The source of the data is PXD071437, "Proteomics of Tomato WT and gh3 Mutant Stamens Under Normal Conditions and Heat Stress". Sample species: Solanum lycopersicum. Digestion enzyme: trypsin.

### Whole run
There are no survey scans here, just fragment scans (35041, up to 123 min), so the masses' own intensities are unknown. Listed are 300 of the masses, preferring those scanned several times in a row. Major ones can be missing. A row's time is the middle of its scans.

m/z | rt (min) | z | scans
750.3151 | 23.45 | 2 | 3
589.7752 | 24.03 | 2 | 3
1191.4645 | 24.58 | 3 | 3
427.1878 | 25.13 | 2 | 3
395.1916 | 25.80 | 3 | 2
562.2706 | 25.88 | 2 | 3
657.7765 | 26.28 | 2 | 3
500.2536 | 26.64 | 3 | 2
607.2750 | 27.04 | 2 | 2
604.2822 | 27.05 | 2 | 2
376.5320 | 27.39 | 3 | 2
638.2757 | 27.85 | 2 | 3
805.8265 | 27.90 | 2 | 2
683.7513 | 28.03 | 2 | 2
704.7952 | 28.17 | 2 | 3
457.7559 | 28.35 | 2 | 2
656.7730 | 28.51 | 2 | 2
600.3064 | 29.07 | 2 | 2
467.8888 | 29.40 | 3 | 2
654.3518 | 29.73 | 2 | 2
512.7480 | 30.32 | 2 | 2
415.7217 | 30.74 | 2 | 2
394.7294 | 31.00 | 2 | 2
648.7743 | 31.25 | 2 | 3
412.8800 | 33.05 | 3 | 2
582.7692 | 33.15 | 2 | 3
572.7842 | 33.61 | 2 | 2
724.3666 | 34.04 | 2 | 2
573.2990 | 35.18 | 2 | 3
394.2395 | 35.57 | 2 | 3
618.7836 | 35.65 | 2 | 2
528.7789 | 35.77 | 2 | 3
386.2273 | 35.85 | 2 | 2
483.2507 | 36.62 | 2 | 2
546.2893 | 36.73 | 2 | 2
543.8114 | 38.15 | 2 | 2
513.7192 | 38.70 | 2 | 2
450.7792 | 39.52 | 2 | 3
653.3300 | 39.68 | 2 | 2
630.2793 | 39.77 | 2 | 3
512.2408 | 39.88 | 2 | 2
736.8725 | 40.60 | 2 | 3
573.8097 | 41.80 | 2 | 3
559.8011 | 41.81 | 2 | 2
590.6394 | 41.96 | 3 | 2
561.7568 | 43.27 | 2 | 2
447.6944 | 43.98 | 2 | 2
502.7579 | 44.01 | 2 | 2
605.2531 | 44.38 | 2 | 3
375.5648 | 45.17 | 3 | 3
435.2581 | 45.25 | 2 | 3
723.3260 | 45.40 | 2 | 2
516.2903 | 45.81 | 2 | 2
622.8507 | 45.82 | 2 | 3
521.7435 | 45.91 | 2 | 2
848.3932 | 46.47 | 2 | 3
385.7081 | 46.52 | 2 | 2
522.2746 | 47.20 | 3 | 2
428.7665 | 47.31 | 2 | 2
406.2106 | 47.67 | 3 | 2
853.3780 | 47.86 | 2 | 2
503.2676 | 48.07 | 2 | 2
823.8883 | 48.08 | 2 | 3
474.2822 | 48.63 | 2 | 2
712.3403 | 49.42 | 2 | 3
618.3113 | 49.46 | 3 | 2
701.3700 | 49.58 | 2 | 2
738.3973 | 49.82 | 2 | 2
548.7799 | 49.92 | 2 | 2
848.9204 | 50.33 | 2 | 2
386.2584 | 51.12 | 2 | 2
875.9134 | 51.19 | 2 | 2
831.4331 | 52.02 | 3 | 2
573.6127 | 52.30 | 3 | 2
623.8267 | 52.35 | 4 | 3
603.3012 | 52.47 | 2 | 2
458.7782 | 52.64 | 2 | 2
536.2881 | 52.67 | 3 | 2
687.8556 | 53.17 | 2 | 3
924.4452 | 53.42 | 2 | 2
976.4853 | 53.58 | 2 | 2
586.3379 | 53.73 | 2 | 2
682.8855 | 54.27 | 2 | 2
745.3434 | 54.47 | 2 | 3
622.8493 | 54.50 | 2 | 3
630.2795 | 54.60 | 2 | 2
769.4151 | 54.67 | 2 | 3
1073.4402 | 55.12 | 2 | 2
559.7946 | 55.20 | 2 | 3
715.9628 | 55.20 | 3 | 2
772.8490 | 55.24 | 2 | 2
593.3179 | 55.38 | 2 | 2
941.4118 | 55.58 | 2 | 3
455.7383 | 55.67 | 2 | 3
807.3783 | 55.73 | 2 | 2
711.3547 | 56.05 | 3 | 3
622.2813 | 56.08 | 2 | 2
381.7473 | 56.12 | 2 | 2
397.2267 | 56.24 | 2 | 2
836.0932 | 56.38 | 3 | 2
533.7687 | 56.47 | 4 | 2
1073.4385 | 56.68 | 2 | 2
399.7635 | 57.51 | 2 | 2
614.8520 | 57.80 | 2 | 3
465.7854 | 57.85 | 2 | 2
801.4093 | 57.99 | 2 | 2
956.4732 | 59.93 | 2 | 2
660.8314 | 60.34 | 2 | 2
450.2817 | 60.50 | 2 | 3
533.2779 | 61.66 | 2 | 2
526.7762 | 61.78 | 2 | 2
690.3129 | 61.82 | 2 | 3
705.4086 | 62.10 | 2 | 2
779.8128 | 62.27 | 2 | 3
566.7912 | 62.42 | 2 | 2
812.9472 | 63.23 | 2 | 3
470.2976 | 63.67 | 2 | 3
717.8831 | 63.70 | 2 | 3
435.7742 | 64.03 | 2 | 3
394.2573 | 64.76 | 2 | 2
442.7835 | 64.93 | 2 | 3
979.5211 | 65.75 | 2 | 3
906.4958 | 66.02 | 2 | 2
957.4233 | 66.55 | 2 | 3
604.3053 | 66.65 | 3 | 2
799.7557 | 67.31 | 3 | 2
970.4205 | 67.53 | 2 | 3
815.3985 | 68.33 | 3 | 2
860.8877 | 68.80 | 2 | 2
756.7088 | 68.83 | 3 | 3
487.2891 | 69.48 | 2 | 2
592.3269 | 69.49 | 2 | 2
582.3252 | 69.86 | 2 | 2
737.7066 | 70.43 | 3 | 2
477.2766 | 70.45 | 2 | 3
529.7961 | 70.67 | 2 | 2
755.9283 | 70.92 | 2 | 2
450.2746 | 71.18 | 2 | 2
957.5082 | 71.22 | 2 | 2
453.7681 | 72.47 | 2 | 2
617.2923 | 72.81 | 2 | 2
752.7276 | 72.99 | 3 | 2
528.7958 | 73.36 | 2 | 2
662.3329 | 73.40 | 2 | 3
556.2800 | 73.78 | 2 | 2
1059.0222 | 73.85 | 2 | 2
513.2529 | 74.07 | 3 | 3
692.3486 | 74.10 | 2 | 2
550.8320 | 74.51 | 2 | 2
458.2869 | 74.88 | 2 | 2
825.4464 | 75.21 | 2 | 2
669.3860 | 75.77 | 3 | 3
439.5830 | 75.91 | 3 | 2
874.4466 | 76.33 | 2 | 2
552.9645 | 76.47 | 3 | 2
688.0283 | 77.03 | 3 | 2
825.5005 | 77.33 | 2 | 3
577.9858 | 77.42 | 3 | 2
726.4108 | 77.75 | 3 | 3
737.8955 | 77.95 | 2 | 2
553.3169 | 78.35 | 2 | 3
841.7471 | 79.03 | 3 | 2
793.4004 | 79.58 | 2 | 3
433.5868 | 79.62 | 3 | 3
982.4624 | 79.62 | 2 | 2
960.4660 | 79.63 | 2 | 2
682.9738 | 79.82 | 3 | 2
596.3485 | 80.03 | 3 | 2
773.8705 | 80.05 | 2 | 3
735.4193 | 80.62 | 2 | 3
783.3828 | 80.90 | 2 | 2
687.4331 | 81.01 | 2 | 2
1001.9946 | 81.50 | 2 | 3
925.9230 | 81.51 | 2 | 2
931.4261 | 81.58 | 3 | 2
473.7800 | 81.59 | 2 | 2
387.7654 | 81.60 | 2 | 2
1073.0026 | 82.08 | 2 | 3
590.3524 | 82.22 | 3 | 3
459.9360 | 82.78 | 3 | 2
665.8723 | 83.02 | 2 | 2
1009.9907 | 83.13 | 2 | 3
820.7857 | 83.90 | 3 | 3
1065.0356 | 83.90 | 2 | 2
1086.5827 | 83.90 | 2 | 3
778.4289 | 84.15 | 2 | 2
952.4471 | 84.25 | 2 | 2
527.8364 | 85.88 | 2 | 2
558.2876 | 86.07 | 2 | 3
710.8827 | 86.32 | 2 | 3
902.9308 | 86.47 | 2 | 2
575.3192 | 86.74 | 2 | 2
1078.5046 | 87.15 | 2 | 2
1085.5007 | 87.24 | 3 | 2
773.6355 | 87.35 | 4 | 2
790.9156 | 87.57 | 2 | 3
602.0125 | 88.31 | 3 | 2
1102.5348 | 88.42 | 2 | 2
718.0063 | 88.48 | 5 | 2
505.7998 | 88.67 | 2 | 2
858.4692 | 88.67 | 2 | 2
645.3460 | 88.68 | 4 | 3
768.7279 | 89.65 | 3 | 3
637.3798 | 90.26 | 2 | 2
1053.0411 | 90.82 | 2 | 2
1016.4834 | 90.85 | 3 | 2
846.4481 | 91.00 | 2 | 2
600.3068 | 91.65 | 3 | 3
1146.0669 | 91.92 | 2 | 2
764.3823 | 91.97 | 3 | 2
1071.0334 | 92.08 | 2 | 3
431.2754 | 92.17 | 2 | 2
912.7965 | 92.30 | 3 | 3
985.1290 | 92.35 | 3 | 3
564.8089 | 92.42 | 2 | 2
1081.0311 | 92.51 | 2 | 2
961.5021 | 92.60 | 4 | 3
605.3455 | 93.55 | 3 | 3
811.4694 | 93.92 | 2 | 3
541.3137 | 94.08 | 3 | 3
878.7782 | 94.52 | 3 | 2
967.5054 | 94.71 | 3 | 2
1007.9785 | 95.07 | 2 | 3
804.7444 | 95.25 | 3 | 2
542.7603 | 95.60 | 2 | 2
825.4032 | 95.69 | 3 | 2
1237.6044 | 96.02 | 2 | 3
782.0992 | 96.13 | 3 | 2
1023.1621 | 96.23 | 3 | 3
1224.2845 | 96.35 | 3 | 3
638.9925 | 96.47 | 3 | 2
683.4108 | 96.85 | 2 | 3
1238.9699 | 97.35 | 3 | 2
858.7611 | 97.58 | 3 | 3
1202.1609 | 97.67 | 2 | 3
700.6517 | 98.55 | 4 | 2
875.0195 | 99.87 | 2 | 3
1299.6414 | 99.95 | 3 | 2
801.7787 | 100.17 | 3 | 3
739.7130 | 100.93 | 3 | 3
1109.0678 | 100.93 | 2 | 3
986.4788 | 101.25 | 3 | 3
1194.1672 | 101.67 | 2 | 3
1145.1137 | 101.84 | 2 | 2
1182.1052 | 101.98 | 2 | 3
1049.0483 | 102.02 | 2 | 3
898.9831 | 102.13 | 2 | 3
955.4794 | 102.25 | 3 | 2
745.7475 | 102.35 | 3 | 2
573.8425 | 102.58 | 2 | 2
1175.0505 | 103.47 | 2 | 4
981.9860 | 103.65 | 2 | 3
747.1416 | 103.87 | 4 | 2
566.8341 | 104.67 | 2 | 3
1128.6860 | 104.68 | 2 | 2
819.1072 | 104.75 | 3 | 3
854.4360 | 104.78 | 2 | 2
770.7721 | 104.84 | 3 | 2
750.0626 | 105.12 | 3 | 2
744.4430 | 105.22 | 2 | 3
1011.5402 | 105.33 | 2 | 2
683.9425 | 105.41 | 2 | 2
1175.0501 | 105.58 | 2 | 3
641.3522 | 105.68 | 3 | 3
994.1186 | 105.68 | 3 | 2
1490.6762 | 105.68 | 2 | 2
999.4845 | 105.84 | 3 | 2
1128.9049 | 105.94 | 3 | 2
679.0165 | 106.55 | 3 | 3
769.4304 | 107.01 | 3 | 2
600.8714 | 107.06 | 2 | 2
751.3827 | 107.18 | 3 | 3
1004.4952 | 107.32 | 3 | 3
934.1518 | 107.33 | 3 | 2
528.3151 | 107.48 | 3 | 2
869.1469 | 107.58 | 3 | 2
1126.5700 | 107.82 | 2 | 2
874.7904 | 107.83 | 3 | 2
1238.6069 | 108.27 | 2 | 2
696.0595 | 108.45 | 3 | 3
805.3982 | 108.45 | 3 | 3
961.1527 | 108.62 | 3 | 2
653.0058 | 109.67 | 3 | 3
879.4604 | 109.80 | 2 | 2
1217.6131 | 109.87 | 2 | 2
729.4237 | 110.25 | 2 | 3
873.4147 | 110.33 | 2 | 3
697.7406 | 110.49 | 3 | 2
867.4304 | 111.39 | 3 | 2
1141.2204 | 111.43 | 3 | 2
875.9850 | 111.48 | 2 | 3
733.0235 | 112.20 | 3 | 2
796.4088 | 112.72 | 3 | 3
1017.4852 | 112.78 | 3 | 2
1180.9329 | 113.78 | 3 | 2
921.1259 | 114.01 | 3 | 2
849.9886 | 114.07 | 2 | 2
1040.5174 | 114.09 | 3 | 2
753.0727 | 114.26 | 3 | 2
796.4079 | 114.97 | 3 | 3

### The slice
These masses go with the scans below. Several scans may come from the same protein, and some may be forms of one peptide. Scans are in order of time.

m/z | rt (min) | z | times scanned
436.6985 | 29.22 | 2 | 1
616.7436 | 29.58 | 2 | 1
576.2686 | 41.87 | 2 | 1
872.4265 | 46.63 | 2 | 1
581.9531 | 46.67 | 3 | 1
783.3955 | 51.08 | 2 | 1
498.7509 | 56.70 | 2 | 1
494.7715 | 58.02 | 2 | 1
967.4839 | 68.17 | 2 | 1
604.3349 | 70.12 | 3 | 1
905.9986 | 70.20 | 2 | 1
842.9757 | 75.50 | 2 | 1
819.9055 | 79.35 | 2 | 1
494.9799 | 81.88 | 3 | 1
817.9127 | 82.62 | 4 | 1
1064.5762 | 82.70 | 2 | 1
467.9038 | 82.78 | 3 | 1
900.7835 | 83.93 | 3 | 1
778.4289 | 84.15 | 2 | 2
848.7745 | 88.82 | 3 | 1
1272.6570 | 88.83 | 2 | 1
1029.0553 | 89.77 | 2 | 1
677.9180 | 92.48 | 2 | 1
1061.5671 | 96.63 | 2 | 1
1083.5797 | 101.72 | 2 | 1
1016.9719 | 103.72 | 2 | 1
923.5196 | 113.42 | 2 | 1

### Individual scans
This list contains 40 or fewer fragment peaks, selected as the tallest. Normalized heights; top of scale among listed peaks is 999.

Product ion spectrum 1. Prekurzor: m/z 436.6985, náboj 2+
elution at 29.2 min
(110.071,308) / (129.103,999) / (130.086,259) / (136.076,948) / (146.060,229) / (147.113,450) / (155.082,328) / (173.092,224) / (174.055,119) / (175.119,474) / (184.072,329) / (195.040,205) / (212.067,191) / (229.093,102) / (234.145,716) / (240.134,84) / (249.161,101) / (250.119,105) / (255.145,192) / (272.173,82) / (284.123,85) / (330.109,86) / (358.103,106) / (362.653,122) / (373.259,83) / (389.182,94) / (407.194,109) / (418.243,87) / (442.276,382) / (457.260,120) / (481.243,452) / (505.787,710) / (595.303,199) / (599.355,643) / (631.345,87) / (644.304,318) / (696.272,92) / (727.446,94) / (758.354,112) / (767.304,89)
Ions assigned: nothing assigned
Interpretation: not identified

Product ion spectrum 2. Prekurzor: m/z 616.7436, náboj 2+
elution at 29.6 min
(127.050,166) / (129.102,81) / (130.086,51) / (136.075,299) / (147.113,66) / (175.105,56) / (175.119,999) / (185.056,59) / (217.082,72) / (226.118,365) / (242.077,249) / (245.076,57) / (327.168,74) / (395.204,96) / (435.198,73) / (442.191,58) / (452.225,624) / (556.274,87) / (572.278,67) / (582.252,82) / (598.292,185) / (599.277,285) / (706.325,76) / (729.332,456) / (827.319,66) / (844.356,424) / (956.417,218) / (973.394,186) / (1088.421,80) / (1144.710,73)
Ions assigned: 175.119 y1, 452.225 y4, 729.332 y6, 844.356 y7, 136.075 Y immonium, 242.077 b3-H2O, 973.394 y8, 127.050 b2-H2O, 395.204 y3, 1088.421 y9, 435.198 y4-NH3, 217.082 DE-CO internal, 245.076 DE internal
Interpretation: GSDEDNYGGYR
ID confidence: 99%
Alternatives: none
Source protein: C2 domain-containing protein (LOC101247668, A0A3Q7ICL5)

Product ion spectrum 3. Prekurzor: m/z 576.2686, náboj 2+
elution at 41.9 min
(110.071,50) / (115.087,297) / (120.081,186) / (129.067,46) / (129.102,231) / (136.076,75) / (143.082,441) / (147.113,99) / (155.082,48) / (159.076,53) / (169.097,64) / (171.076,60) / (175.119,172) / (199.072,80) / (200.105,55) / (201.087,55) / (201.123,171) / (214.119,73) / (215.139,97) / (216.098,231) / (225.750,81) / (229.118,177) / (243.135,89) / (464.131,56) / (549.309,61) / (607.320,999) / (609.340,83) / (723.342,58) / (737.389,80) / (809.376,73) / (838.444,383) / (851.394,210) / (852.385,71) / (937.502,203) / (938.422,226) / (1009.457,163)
Ions assigned: 607.320 y5, 143.082 b2, 115.087 a2, 938.422 y8, 851.394 y7, 120.081 F immonium, 175.119 y1, 1009.457 y9, 214.119 b3, 159.076 AS internal
Interpretation: AAASEDPFTSR
ID confidence: 99%
Alternatives: none
Source protein: BED-type domain-containing protein (A0A3Q7IKU7)

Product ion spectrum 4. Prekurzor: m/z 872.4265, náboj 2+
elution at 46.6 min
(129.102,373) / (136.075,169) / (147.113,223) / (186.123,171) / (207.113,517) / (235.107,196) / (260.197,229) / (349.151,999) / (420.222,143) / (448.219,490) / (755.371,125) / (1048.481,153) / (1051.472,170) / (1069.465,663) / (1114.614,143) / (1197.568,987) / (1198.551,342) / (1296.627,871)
Ions assigned: 349.151 b3, 1197.568 y10, 1296.627 y11, 1069.465 y9, 207.113 a2, 448.219 b4, 129.102 y1-H2O, 260.197 y2, 147.113 y1, 235.107 b2, 136.075 Y immonium, 1048.481 b9, 420.222 a4, 755.371 y13^2
Interpretation: AYNVVKDEEYSGEIK
ID confidence: 99%
Alternatives: none
Source protein: C2 domain-containing protein (LOC101247668, A0A3Q7ICL5)

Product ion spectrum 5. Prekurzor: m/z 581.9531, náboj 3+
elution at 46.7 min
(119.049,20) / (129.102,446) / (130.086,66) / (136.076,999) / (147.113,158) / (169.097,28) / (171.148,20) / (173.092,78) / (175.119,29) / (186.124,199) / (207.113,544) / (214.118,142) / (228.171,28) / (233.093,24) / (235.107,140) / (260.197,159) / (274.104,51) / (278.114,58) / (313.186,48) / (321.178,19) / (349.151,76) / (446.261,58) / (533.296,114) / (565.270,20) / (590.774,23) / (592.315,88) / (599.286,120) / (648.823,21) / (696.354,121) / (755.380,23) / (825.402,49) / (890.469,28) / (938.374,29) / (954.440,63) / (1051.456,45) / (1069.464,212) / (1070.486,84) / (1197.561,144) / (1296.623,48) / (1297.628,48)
Same neutral mass as scan 4, at another charge and at about the same time. The peaks in common include scan 4's b2, b3, y1, y2, y9, y10, y11 and y13^2.
Ions assigned: 136.076 Y immonium, 207.113 a2, 129.102 y1-H2O, 1069.464 y9, 186.124 NV-CO internal, 260.197 y2, 147.113 y1, 1197.561 y10, 214.118 NV internal, 235.107 b2, 696.354 y6, 599.286 y10^2, 533.296 y5, 349.151 b3, 130.086 y1-NH3, 954.440 y8, 278.114 YN internal, 446.261 y4, 274.104 SGE internal, 825.402 y7, 1297.628 y11+i, 313.186 NVV internal, 1296.623 y11, 1051.456 y9-H2O, 228.171 VK internal, 755.380 y13^2, 590.774 y10-NH3^2, 648.823 y11^2
Interpretation: AYNVVKDEEYSGEIK
ID confidence: 99%
Alternatives: none
Source protein: C2 domain-containing protein (LOC101247668, A0A3Q7ICL5)

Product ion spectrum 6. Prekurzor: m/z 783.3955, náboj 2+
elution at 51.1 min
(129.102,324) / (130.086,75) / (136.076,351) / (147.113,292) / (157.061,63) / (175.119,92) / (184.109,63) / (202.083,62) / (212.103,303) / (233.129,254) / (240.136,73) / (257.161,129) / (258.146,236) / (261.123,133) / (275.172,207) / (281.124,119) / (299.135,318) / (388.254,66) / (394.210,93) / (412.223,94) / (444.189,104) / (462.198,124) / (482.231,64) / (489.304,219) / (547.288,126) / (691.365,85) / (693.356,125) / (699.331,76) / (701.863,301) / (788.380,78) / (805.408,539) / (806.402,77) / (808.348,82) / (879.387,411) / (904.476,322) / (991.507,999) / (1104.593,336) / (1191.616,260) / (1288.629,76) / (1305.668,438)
Ions assigned: 991.507 y9, 805.408 y7, 1305.668 y12, 136.076 Y immonium, 1104.593 y10, 129.102 y1-H2O, 904.476 y8, 299.135 PNS internal, 212.103 PN internal, 701.863 y13^2, 147.113 y1, 1191.616 y11, 233.129 a2, 258.146 y2-NH3, 489.304 y4, 275.172 y2, 261.123 b2, 257.161 y2-H2O, 693.356 y13-NH3^2, 462.198 b4, 281.124 PNS-H2O internal, 444.189 b4-H2O, 691.365 y6, 788.380 y7-NH3, 1288.629 y12-NH3, 130.086 y1-NH3, 388.254 y3, 184.109 PN-CO internal, 202.083 NS internal
Interpretation: YPNSLSVNSDTLQK
ID confidence: 99%
Alternatives: none
Source protein: Ureidoglycolate hydrolase (LOC101246378, A0A3Q7I6V9)

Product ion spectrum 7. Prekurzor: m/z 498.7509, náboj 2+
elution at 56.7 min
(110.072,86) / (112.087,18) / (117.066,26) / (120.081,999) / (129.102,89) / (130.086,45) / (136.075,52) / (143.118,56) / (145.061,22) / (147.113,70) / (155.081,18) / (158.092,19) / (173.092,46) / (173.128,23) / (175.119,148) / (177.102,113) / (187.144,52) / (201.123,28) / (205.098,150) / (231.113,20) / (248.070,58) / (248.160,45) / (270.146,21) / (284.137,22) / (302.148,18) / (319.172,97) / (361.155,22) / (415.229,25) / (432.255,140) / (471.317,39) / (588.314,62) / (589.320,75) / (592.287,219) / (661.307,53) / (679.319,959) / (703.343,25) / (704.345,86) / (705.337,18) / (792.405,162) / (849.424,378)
Ions assigned: 120.081 F immonium, 679.319 y6, 849.424 y8, 592.287 y5, 792.405 y7, 205.098 b2, 175.119 y1, 432.255 y4, 177.102 a2, 319.172 y3, 248.070 SC[Carbamidomethyl] internal, 661.307 y6-H2O, 201.123 IS internal, 117.066 GS-CO internal, 415.229 y4-NH3, 173.128 IS-CO internal, 361.155 ISC[Carbamidomethyl] internal, 145.061 GS internal, 158.092 y1-NH3, 112.087 R-NH3 immonium, 302.148 y3-NH3
Interpretation: FGISC[Carbamidomethyl]LGSR
ID confidence: 99%
Alternatives: none
Source protein: Ureidoglycolate hydrolase (LOC101246378, A0A3Q7I6V9)

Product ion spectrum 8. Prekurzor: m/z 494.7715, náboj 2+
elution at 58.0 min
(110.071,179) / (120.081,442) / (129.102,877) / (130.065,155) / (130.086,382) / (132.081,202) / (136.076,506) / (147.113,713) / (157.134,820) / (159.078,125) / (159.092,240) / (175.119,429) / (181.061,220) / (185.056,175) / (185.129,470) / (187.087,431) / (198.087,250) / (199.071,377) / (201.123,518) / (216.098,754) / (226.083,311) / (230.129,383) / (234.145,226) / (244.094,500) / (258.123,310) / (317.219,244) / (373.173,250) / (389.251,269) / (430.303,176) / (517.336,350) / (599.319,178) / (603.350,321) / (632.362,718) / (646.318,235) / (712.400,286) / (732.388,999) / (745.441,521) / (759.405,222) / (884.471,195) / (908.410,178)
Ions assigned: 129.102 y1-H2O, 216.098 a2, 632.362 y6, 147.113 y1, 745.441 y7, 244.094 b2, 130.086 y1-NH3, 517.336 y5, 226.083 b2-H2O, 373.173 DSLG internal, 317.219 y3, 430.303 y4
Interpretation: NELDSLGIK
ID confidence: 99%
Alternatives: none
Source protein: Peptidase M20 dimerisation domain-containing protein (LOC101264129, A0A3Q7GU95)

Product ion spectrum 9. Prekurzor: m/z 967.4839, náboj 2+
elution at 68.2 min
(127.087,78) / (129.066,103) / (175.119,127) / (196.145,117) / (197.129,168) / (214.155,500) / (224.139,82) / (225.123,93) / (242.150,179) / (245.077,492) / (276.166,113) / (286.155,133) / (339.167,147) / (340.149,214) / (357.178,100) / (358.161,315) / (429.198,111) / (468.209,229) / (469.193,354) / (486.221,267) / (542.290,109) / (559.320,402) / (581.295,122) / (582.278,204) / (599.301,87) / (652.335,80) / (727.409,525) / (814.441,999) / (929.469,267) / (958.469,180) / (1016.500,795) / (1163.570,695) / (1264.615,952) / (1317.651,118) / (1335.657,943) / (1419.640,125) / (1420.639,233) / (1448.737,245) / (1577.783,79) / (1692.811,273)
Ions assigned: 814.441 y8, 1264.615 y12, 1335.657 y13, 1016.500 y10, 1163.570 y11, 727.409 y7, 214.155 a2, 245.077 DE internal, 559.320 y5, 469.193 b4-NH3, 358.161 IDE internal, 1692.811 y16, 929.469 y9, 486.221 b4, 1448.737 y14, 468.209 b4-H2O, 340.149 b3-NH3, 958.469 precursor-H2O^2, 242.150 b2, 339.167 b3-H2O, 175.119 y1, 581.295 b5-H2O, 1317.651 y13-H2O, 276.166 y2, 429.198 DELA internal, 542.290 y5-NH3, 357.178 b3, 225.123 b2-NH3, 599.301 b5, 224.139 b2-H2O, 652.335 b6-H2O, 1577.783 y15
Interpretation: QIDELATFSDSPAPSVTR
ID confidence: 90%
Alternatives: none
Source protein: Ureidoglycolate hydrolase (LOC101246378, A0A3Q7I6V9)

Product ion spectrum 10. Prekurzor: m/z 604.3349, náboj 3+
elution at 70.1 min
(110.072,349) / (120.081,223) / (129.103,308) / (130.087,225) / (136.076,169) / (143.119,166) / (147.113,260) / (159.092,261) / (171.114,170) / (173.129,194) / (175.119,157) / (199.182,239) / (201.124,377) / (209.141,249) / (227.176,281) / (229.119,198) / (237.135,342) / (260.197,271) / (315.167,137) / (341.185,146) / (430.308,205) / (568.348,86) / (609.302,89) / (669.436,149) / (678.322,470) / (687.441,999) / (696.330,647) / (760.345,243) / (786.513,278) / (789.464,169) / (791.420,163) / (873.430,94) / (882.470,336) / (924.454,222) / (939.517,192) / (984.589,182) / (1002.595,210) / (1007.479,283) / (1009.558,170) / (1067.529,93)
Ions assigned: 687.441 y7, 696.330 b7, 678.322 b7-H2O, 201.124 SI internal, 110.072 H immonium, 237.135 b2, 129.103 y1-H2O, 1007.479 b10-H2O, 227.176 IL internal, 786.513 y8, 260.197 y2, 147.113 y1, 209.141 a2, 199.182 IL-CO internal, 130.087 y1-NH3, 924.454 b9, 1002.595 y10, 430.308 y4, 229.119 LD internal, 173.129 SI-CO internal, 984.589 y10-H2O, 171.114 GI internal, 143.119 GI-CO internal, 791.420 b8-H2O, 669.436 y7-H2O, 315.167 GTVG internal, 609.302 b6
Interpretation: HVLDSGSIDTVGTVGILK
ID confidence: 99%
Alternatives: none
Source protein: Ureidoglycolate hydrolase (LOC101246378, A0A3Q7I6V9)

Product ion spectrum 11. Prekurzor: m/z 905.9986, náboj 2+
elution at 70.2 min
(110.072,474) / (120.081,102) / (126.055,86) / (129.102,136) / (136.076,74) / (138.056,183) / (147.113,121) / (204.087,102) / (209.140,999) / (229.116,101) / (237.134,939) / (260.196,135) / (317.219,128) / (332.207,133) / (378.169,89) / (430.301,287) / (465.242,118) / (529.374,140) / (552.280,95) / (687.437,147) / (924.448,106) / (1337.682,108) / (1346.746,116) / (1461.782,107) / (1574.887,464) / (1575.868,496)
The same neutral mass as scan 10, in a different charge state and at about the same time. Shared peaks include that scan's b2, b9, y1, y2, y4 and y7.
Ions assigned: 209.140 a2, 237.134 b2, 110.072 H immonium, 1574.887 y16, 430.301 y4, 687.437 y7, 529.374 y5, 129.102 y1-H2O, 260.196 y2, 332.207 b3-H2O, 147.113 y1, 465.242 b4, 1346.746 y14, 1461.782 y15, 924.448 b9, 229.116 LD internal, 552.280 b5
Interpretation: HVLDSGSIDTVGTVGILK
ID confidence: 99%
Alternatives: none
Source protein: Ureidoglycolate hydrolase (LOC101246378, A0A3Q7I6V9)

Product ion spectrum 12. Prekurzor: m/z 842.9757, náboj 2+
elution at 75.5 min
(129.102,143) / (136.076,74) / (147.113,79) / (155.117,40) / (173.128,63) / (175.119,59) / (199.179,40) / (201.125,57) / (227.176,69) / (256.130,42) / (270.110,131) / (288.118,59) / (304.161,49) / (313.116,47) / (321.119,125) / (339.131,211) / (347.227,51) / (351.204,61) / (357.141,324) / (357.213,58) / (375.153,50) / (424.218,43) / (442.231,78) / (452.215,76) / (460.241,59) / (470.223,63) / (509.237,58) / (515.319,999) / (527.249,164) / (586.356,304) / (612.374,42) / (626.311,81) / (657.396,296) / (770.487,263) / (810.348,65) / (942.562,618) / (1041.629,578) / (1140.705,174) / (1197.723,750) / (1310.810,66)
Ions assigned: 515.319 y5, 1197.723 y13, 942.562 y10, 1041.629 y11, 357.141 b4-H2O, 586.356 y6, 657.396 y7, 770.487 y8, 1140.705 y12, 527.249 b6-H2O, 129.102 y1-H2O, 270.110 b3-H2O, 626.311 b7-H2O, 147.113 y1, 1310.810 y14, 173.128 SI-CO internal, 470.223 b5-H2O, 288.118 b3, 357.213 SIGV internal, 201.125 SI internal, 347.227 y3, 375.153 b4, 256.130 PAS internal
Interpretation: EGTSIGVVTAIAAPASIK
ID confidence: 99%
Alternatives: none
Source protein: Ureidoglycolate hydrolase (LOC101246378, A0A3Q7I6V9)

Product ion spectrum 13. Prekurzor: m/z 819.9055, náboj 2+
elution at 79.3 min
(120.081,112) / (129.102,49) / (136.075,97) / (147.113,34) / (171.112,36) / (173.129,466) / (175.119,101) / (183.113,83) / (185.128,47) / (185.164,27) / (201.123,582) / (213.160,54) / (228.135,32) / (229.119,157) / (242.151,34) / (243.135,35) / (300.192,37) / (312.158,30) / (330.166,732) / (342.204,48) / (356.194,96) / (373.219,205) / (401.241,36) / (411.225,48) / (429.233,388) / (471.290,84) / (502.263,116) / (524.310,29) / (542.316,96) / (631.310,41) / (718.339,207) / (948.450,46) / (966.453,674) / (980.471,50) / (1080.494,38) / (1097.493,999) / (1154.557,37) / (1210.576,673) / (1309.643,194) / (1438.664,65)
Ions assigned: 1097.493 y9, 330.166 b3, 966.453 y8, 1210.576 y10, 201.123 b2, 173.129 a2, 429.233 b4, 718.339 y6, 373.219 y3, 1309.643 y11, 229.119 EV internal, 502.263 y4, 120.081 F immonium, 175.119 y1, 356.194 y3-NH3, 542.316 b5, 183.113 b2-H2O, 213.160 VI internal, 411.225 b4-H2O, 342.204 LEV internal, 948.450 y8-H2O, 631.310 y5, 401.241 a4, 243.135 LE internal, 312.158 b3-H2O, 524.310 b5-H2O, 185.164 VI-CO internal
Interpretation: SLEVIMFTSEEPTR
ID confidence: 99%
Alternatives: none
Source protein: Ureidoglycolate hydrolase (LOC101246378, A0A3Q7I6V9)

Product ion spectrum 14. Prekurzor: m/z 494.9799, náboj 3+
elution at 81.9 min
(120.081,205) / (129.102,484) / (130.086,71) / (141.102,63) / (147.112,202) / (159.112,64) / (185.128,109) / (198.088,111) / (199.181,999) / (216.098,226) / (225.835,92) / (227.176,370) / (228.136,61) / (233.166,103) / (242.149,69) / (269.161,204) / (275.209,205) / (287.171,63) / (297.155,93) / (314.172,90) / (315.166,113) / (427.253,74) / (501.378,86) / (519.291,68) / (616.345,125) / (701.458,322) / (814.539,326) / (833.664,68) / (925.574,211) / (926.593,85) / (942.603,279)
Ions assigned: 199.181 a2, 129.102 y1-H2O, 227.176 b2, 814.539 y7, 701.458 y6, 942.603 y8, 216.098 AGS internal, 925.574 y8-NH3, 275.209 y2, 147.112 y1, 315.166 SVQ internal, 198.088 AGS-H2O internal, 185.128 LA internal, 297.155 SVQ-H2O internal, 314.172 LAE internal, 501.378 y4, 427.253 LAEL internal, 130.086 y1-NH3, 242.149 QL internal, 228.136 VQ internal
Interpretation: LLAGSVQLAELLKK
ID confidence: 99%
Alternatives: none
Source protein: Ureidoglycolate hydrolase (LOC101246378, A0A3Q7I6V9)

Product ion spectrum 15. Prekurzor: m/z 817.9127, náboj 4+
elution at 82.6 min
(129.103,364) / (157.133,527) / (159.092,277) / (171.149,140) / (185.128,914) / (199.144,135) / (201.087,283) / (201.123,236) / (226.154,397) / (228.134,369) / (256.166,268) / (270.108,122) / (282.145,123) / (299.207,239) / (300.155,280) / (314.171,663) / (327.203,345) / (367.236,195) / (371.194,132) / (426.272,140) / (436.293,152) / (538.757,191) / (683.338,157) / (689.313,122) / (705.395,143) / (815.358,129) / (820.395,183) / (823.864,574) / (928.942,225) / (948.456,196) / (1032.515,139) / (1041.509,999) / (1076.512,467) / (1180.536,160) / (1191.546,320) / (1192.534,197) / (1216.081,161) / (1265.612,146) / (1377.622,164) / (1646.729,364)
Ions assigned: nothing assigned
Interpretation: unknown

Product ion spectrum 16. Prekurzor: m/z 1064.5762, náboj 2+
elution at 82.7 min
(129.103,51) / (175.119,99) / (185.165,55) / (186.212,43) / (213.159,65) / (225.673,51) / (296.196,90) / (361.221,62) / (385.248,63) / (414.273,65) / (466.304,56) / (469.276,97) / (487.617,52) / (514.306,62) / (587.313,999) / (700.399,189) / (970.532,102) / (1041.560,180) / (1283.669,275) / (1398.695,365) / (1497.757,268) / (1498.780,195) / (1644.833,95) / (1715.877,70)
Ions assigned: 587.313 y5, 1398.695 y14, 1283.669 y13, 1497.757 y15, 700.399 y6, 1041.560 y10, 970.532 y9, 175.119 y1, 1644.833 y16, 296.196 b3-H2O, 1715.877 y17, 213.159 b2, 361.221 y3, 466.304 b5-H2O, 185.165 a2
Interpretation: VLTVAFVDGGQAGNVIPESVR
ID confidence: 99%
Alternatives: none
Source protein: Peptidase M20 dimerisation domain-containing protein (LOC101264129, A0A3Q7GU95)

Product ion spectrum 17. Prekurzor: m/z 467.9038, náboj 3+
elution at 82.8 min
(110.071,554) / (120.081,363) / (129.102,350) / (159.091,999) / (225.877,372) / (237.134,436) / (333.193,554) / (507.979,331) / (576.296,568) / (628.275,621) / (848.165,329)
Ions assigned: 159.091 W immonium, 628.275 b5, 576.296 y4, 110.071 H immonium, 333.193 y2, 237.134 b2, 120.081 F immonium, 129.102 y1-H2O
Interpretation: VHEFDVVGWWK
ID confidence: 90%
Alternatives: none
Source protein: BED-type domain-containing protein (A0A3Q7IKU7)

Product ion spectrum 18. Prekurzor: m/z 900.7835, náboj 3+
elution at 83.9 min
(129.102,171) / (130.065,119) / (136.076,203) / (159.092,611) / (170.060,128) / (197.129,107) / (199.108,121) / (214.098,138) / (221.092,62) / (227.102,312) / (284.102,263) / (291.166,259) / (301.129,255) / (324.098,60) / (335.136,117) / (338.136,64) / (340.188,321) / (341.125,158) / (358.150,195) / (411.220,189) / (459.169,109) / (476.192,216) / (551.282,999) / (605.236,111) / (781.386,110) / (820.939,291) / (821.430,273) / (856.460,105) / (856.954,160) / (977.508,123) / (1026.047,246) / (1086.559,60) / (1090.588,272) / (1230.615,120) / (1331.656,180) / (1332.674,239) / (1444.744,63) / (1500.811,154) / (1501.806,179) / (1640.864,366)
Ions assigned: 551.282 y5, 159.092 W immonium, 1640.864 y16, 340.188 PEL internal, 227.102 EP internal, 820.939 y16^2, 284.102 b2-NH3, 291.166 y3, 301.129 b2, 1026.047 y20^2, 136.076 Y immonium, 358.150 b3, 1331.656 y13, 129.102 y1-H2O, 856.954 y17^2+i, 341.125 b3-NH3, 977.508 y19^2, 199.108 EP-CO internal, 1230.615 y12, 335.136 NGY internal, 197.129 PV internal, 856.460 y17^2, 1444.744 y14, 221.092 GY internal, 1086.559 y10
Interpretation: WNGYEPELAPVLTGSHVDAIPYSGK
ID confidence: 99%
Alternatives: none
Source protein: Ureidoglycolate hydrolase (LOC101246378, A0A3Q7I6V9)

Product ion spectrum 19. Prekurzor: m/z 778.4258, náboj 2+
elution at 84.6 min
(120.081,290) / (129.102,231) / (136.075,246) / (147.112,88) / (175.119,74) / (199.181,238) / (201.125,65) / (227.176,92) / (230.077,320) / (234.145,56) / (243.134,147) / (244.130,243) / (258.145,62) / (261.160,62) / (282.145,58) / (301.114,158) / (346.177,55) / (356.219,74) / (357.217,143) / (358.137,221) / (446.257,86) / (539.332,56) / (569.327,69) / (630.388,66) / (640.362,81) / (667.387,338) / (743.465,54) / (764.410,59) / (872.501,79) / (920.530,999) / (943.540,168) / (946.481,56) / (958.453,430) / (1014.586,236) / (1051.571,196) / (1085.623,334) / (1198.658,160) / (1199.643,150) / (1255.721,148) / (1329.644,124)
Ions assigned: 1085.623 y11, 230.077 b2, 1014.586 y10, 129.102 y1-H2O, 358.137 b4, 943.540 y9, 301.114 b3, 1255.721 y13, 357.217 y3-H2O, 147.112 y1, 446.257 y4, 872.501 y8, 630.388 y6, 258.145 y2-H2O, 743.465 y7
Interpretation: NDAGLAAAELALAVEK
ID confidence: 90%
Alternatives: none
Source protein: Ureidoglycolate hydrolase (LOC101246378, A0A3Q7I6V9)

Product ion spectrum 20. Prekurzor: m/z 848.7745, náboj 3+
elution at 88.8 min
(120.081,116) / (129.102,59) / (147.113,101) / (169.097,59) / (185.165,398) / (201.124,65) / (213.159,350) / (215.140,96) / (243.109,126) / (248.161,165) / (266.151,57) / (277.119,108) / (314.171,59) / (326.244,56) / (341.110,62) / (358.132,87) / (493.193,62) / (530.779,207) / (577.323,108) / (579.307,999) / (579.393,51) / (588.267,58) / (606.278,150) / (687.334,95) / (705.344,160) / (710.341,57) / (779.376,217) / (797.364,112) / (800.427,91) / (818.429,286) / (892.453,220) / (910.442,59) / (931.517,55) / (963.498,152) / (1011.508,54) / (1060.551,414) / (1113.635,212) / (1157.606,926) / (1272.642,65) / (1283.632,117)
Ions assigned: 579.307 y11^2, 1157.606 y11, 1060.551 y10, 185.165 a2, 213.159 b2, 818.429 b7, 892.453 y8, 779.376 y7, 530.779 y10^2, 248.161 y2, 963.498 y9, 243.109 NQ internal, 120.081 F immonium, 577.323 y5, 277.119 EF internal, 147.113 y1, 215.140 IT internal, 201.124 LS internal, 1272.642 y12, 493.193 SEFE internal, 129.102 y1-H2O, 169.097 PA internal, 266.151 PPA internal, 326.244 b3, 931.517 b8
Interpretation: VILSEFEIVNQDPPALSDESITK
ID confidence: 99%
Alternatives: none
Source protein: Ureidoglycolate hydrolase (LOC101246378, A0A3Q7I6V9)

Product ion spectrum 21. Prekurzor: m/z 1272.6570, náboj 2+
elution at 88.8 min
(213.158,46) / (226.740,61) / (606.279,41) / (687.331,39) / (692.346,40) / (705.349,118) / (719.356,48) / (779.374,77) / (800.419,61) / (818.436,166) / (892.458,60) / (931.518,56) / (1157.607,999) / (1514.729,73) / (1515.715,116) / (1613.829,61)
The same neutral mass as scan 20, at another charge and at about the same time. The peaks in common include that scan's b2, b7, b8, y7, y8 and y11.
Ions assigned: 1157.607 y11, 818.436 b7, 779.374 y7, 1514.729 y14, 1613.829 y15, 800.419 b7-H2O, 892.458 y8, 931.518 b8, 213.158 b2, 692.346 y6
Interpretation: VILSEFEIVNQDPPALSDESITK
ID confidence: 90%
Alternatives: none
Source protein: Ureidoglycolate hydrolase (LOC101246378, A0A3Q7I6V9)

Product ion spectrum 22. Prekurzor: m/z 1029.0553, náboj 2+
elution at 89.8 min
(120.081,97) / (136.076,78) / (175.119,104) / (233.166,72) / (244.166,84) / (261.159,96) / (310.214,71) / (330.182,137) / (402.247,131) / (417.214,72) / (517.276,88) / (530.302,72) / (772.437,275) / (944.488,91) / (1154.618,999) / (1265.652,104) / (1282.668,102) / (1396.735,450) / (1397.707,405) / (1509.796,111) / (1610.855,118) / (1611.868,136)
Ions assigned: 1154.618 y11, 1396.735 y13, 772.437 y7, 330.182 b3-H2O, 1611.868 y15+i, 402.247 y3, 1610.855 y15, 1509.796 y14, 175.119 y1, 1265.652 y12-NH3, 1282.668 y12, 120.081 F immonium, 261.159 b2, 944.488 y9, 517.276 y4, 233.166 a2, 530.302 b5-H2O
Interpretation: LFSVTINQPLGDAAIDNLR
ID confidence: 99%
Alternatives: none
Source protein: BED-type domain-containing protein (A0A3Q7IKU7)

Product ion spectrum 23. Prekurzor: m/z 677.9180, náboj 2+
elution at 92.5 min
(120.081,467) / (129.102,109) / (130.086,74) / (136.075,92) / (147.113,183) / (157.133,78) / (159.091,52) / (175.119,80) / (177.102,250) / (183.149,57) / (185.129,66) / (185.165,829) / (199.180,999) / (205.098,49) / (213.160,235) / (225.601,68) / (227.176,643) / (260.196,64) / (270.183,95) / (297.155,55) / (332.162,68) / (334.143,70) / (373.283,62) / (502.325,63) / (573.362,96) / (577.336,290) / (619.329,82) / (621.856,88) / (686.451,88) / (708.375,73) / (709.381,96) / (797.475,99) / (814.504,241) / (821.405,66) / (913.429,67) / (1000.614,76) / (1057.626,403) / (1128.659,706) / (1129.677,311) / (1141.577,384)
Relative to scan 14, the neutral mass is about 128.10 Da lighter. Shared peaks include that scan's b2 and y1. Moved by the same mass: scan 14's y4 to 373.283 (y3 here), y6 to 573.362 (y5 here), y7 to 686.451 (y6 here), y8 to 814.504 (y7 here).
Ions assigned: 199.180 a2, 1128.659 y11, 227.176 b2, 1057.626 y10, 814.504 y7, 147.113 y1, 129.102 y1-H2O, 797.475 y7-NH3, 573.362 y5, 686.451 y6, 157.133 LA-CO internal, 1000.614 y9, 130.086 y1-NH3, 185.129 LA internal, 260.196 y2, 502.325 y4, 373.283 y3
Interpretation: LLAGSVQLAELLK
ID confidence: 99%
Alternatives: none
Source protein: Ureidoglycolate hydrolase (LOC101246378, A0A3Q7I6V9)

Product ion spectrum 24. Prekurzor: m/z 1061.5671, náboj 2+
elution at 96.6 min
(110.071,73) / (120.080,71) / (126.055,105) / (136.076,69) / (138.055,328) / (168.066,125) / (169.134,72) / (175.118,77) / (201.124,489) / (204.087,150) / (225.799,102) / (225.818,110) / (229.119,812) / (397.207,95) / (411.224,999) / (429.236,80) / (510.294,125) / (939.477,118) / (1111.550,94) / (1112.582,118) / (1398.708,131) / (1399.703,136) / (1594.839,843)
Ions assigned: 411.224 b4-H2O, 1594.839 y16, 229.119 b2, 201.124 a2, 1399.703 y14+i, 1398.708 y14, 510.294 b5-H2O, 939.477 y9, 1111.550 y11, 429.236 b4, 120.080 F immonium
Interpretation: DILSVPVSTVTADSVFSTVGK
ID confidence: 90%
Alternatives: none
Source protein: a variant or close relative of BED-type domain-containing protein (A0A3Q7IKU7)

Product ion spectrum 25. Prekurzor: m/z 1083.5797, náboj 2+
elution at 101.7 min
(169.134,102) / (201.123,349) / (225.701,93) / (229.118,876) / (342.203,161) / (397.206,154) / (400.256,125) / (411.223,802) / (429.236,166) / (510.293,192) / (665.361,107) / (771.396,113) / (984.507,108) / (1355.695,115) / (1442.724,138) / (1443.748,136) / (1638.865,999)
Ions assigned: 1638.865 y16, 229.118 b2, 411.223 b4-H2O, 201.123 a2, 510.293 b5-H2O, 429.236 b4, 342.203 b3, 1442.724 y14, 1355.695 y13, 771.396 y15^2
Interpretation: DILSVPVSTVTADSIFSTVSK
ID confidence: 90%
Alternatives: none
Source protein: BED-type domain-containing protein (A0A3Q7IKU7)

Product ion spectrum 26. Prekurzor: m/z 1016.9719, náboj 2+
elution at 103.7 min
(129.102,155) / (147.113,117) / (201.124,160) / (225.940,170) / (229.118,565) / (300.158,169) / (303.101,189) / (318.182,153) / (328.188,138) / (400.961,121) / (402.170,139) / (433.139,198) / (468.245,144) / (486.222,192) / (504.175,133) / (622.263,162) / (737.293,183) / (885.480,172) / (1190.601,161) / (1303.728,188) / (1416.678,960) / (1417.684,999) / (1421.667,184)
Ions assigned: 1417.684 y11+i, 1416.678 y11, 433.139 b4, 737.293 y5, 622.263 y4, 129.102 y1-H2O, 468.245 PIQE internal, 328.188 LVD internal, 504.175 b5, 147.113 y1
Interpretation: ADMDALPIQELVDWEC[Carbamidomethyl]K
ID confidence: 90%
Alternatives: none
Source protein: Peptidase M20 dimerisation domain-containing protein (LOC101264129, A0A3Q7GU95)

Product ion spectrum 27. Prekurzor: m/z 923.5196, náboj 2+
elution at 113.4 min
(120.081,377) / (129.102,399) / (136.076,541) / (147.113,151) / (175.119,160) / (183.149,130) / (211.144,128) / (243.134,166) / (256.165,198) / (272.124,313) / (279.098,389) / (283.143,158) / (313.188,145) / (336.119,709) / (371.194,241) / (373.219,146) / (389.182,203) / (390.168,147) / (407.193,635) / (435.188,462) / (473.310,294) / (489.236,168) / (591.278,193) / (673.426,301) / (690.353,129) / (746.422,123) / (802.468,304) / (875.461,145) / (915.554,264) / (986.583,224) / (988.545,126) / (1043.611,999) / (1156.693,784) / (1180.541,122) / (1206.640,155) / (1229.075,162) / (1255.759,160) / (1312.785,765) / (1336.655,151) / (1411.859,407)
Ions assigned: 1043.611 y10, 1156.693 y11, 1312.785 y13, 336.119 b3, 407.193 a4, 136.076 Y immonium, 435.188 b4, 1411.859 y14, 129.102 y1-H2O, 279.098 b2, 272.124 DGV internal, 802.468 y7, 673.426 y6, 473.310 y4, 915.554 y8, 371.194 DGVV internal, 986.583 y9, 256.165 GVV internal, 591.278 b6, 243.134 IE internal, 1255.759 y12, 147.113 y1, 313.188 GVVG internal, 690.353 b7
Interpretation: YDGVVGVLGAIESINVLK
ID confidence: 99%
Alternatives: none
Source protein: Ureidoglycolate hydrolase (LOC101246378, A0A3Q7I6V9)

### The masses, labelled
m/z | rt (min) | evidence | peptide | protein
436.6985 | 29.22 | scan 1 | unlabelled | -
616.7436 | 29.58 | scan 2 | GSDEDNYGGYR | C2 domain-containing protein (A0A3Q7ICL5)
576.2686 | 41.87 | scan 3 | AAASEDPFTSR | BED-type domain-containing protein (A0A3Q7IKU7)
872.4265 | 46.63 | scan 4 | AYNVVKDEEYSGEIK | C2 domain-containing protein (A0A3Q7ICL5)
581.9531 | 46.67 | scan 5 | AYNVVKDEEYSGEIK | C2 domain-containing protein (A0A3Q7ICL5)
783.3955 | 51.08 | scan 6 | YPNSLSVNSDTLQK | Ureidoglycolate hydrolase (A0A3Q7I6V9)
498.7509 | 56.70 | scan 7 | FGISC[Carbamidomethyl]LGSR | Ureidoglycolate hydrolase (A0A3Q7I6V9)
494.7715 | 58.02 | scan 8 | NELDSLGIK | Peptidase M20 dimerisation domain-containing protein (A0A3Q7GU95)
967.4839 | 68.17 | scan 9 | QIDELATFSDSPAPSVTR | Ureidoglycolate hydrolase (A0A3Q7I6V9)
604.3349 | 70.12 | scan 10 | HVLDSGSIDTVGTVGILK | Ureidoglycolate hydrolase (A0A3Q7I6V9)
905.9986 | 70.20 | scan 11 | HVLDSGSIDTVGTVGILK | Ureidoglycolate hydrolase (A0A3Q7I6V9)
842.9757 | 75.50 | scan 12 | EGTSIGVVTAIAAPASIK | Ureidoglycolate hydrolase (A0A3Q7I6V9)
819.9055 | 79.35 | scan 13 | SLEVIMFTSEEPTR | Ureidoglycolate hydrolase (A0A3Q7I6V9)
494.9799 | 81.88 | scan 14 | LLAGSVQLAELLKK | Ureidoglycolate hydrolase (A0A3Q7I6V9)
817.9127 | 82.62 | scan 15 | unlabelled | -
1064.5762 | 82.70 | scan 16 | VLTVAFVDGGQAGNVIPESVR | Peptidase M20 dimerisation domain-containing protein (A0A3Q7GU95)
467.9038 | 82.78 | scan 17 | VHEFDVVGWWK | BED-type domain-containing protein (A0A3Q7IKU7)
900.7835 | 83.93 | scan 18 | WNGYEPELAPVLTGSHVDAIPYSGK | Ureidoglycolate hydrolase (A0A3Q7I6V9)
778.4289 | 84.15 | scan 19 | NDAGLAAAELALAVEK | Ureidoglycolate hydrolase (A0A3Q7I6V9)
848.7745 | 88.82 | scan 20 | VILSEFEIVNQDPPALSDESITK | Ureidoglycolate hydrolase (A0A3Q7I6V9)
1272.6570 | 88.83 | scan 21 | VILSEFEIVNQDPPALSDESITK | Ureidoglycolate hydrolase (A0A3Q7I6V9)
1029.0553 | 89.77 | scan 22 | LFSVTINQPLGDAAIDNLR | BED-type domain-containing protein (A0A3Q7IKU7)
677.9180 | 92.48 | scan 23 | LLAGSVQLAELLK | Ureidoglycolate hydrolase (A0A3Q7I6V9)
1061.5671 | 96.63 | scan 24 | DILSVPVSTVTADSVFSTVGK | a variant or close relative of BED-type domain-containing protein (A0A3Q7IKU7)
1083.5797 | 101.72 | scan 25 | DILSVPVSTVTADSIFSTVSK | BED-type domain-containing protein (A0A3Q7IKU7)
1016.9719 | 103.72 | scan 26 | ADMDALPIQELVDWEC[Carbamidomethyl]K | Peptidase M20 dimerisation domain-containing protein (A0A3Q7GU95)
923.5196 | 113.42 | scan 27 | YDGVVGVLGAIESINVLK | Ureidoglycolate hydrolase (A0A3Q7I6V9)

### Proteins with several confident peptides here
- Scans 2, 4 and 5: 2 peptides of C2 domain-containing protein (LOC101247668, A0A3Q7ICL5). These scans cover residues 103-117 and 205-215 of its 221 residues.
- Scans 3, 17, 22, 24 and 25: 5 peptides of BED-type domain-containing protein (A0A3Q7IKU7) or of its close relatives.
- Scans 6, 7, 9, 10, 11, 12, 13, 14, 18, 19, 20, 21, 23 and 27: 12 peptides of Ureidoglycolate hydrolase (LOC101246378, A0A3Q7I6V9). These scans cover residues 65-96, 133-175, 184-220, 272-289, 308-341 and 388-410 of its 484 residues.
- Scans 8, 16 and 26: 3 peptides of Peptidase M20 dimerisation domain-containing protein (LOC101264129, A0A3Q7GU95). These scans cover residues 82-90, 116-132 and 272-292 of its 438 residues.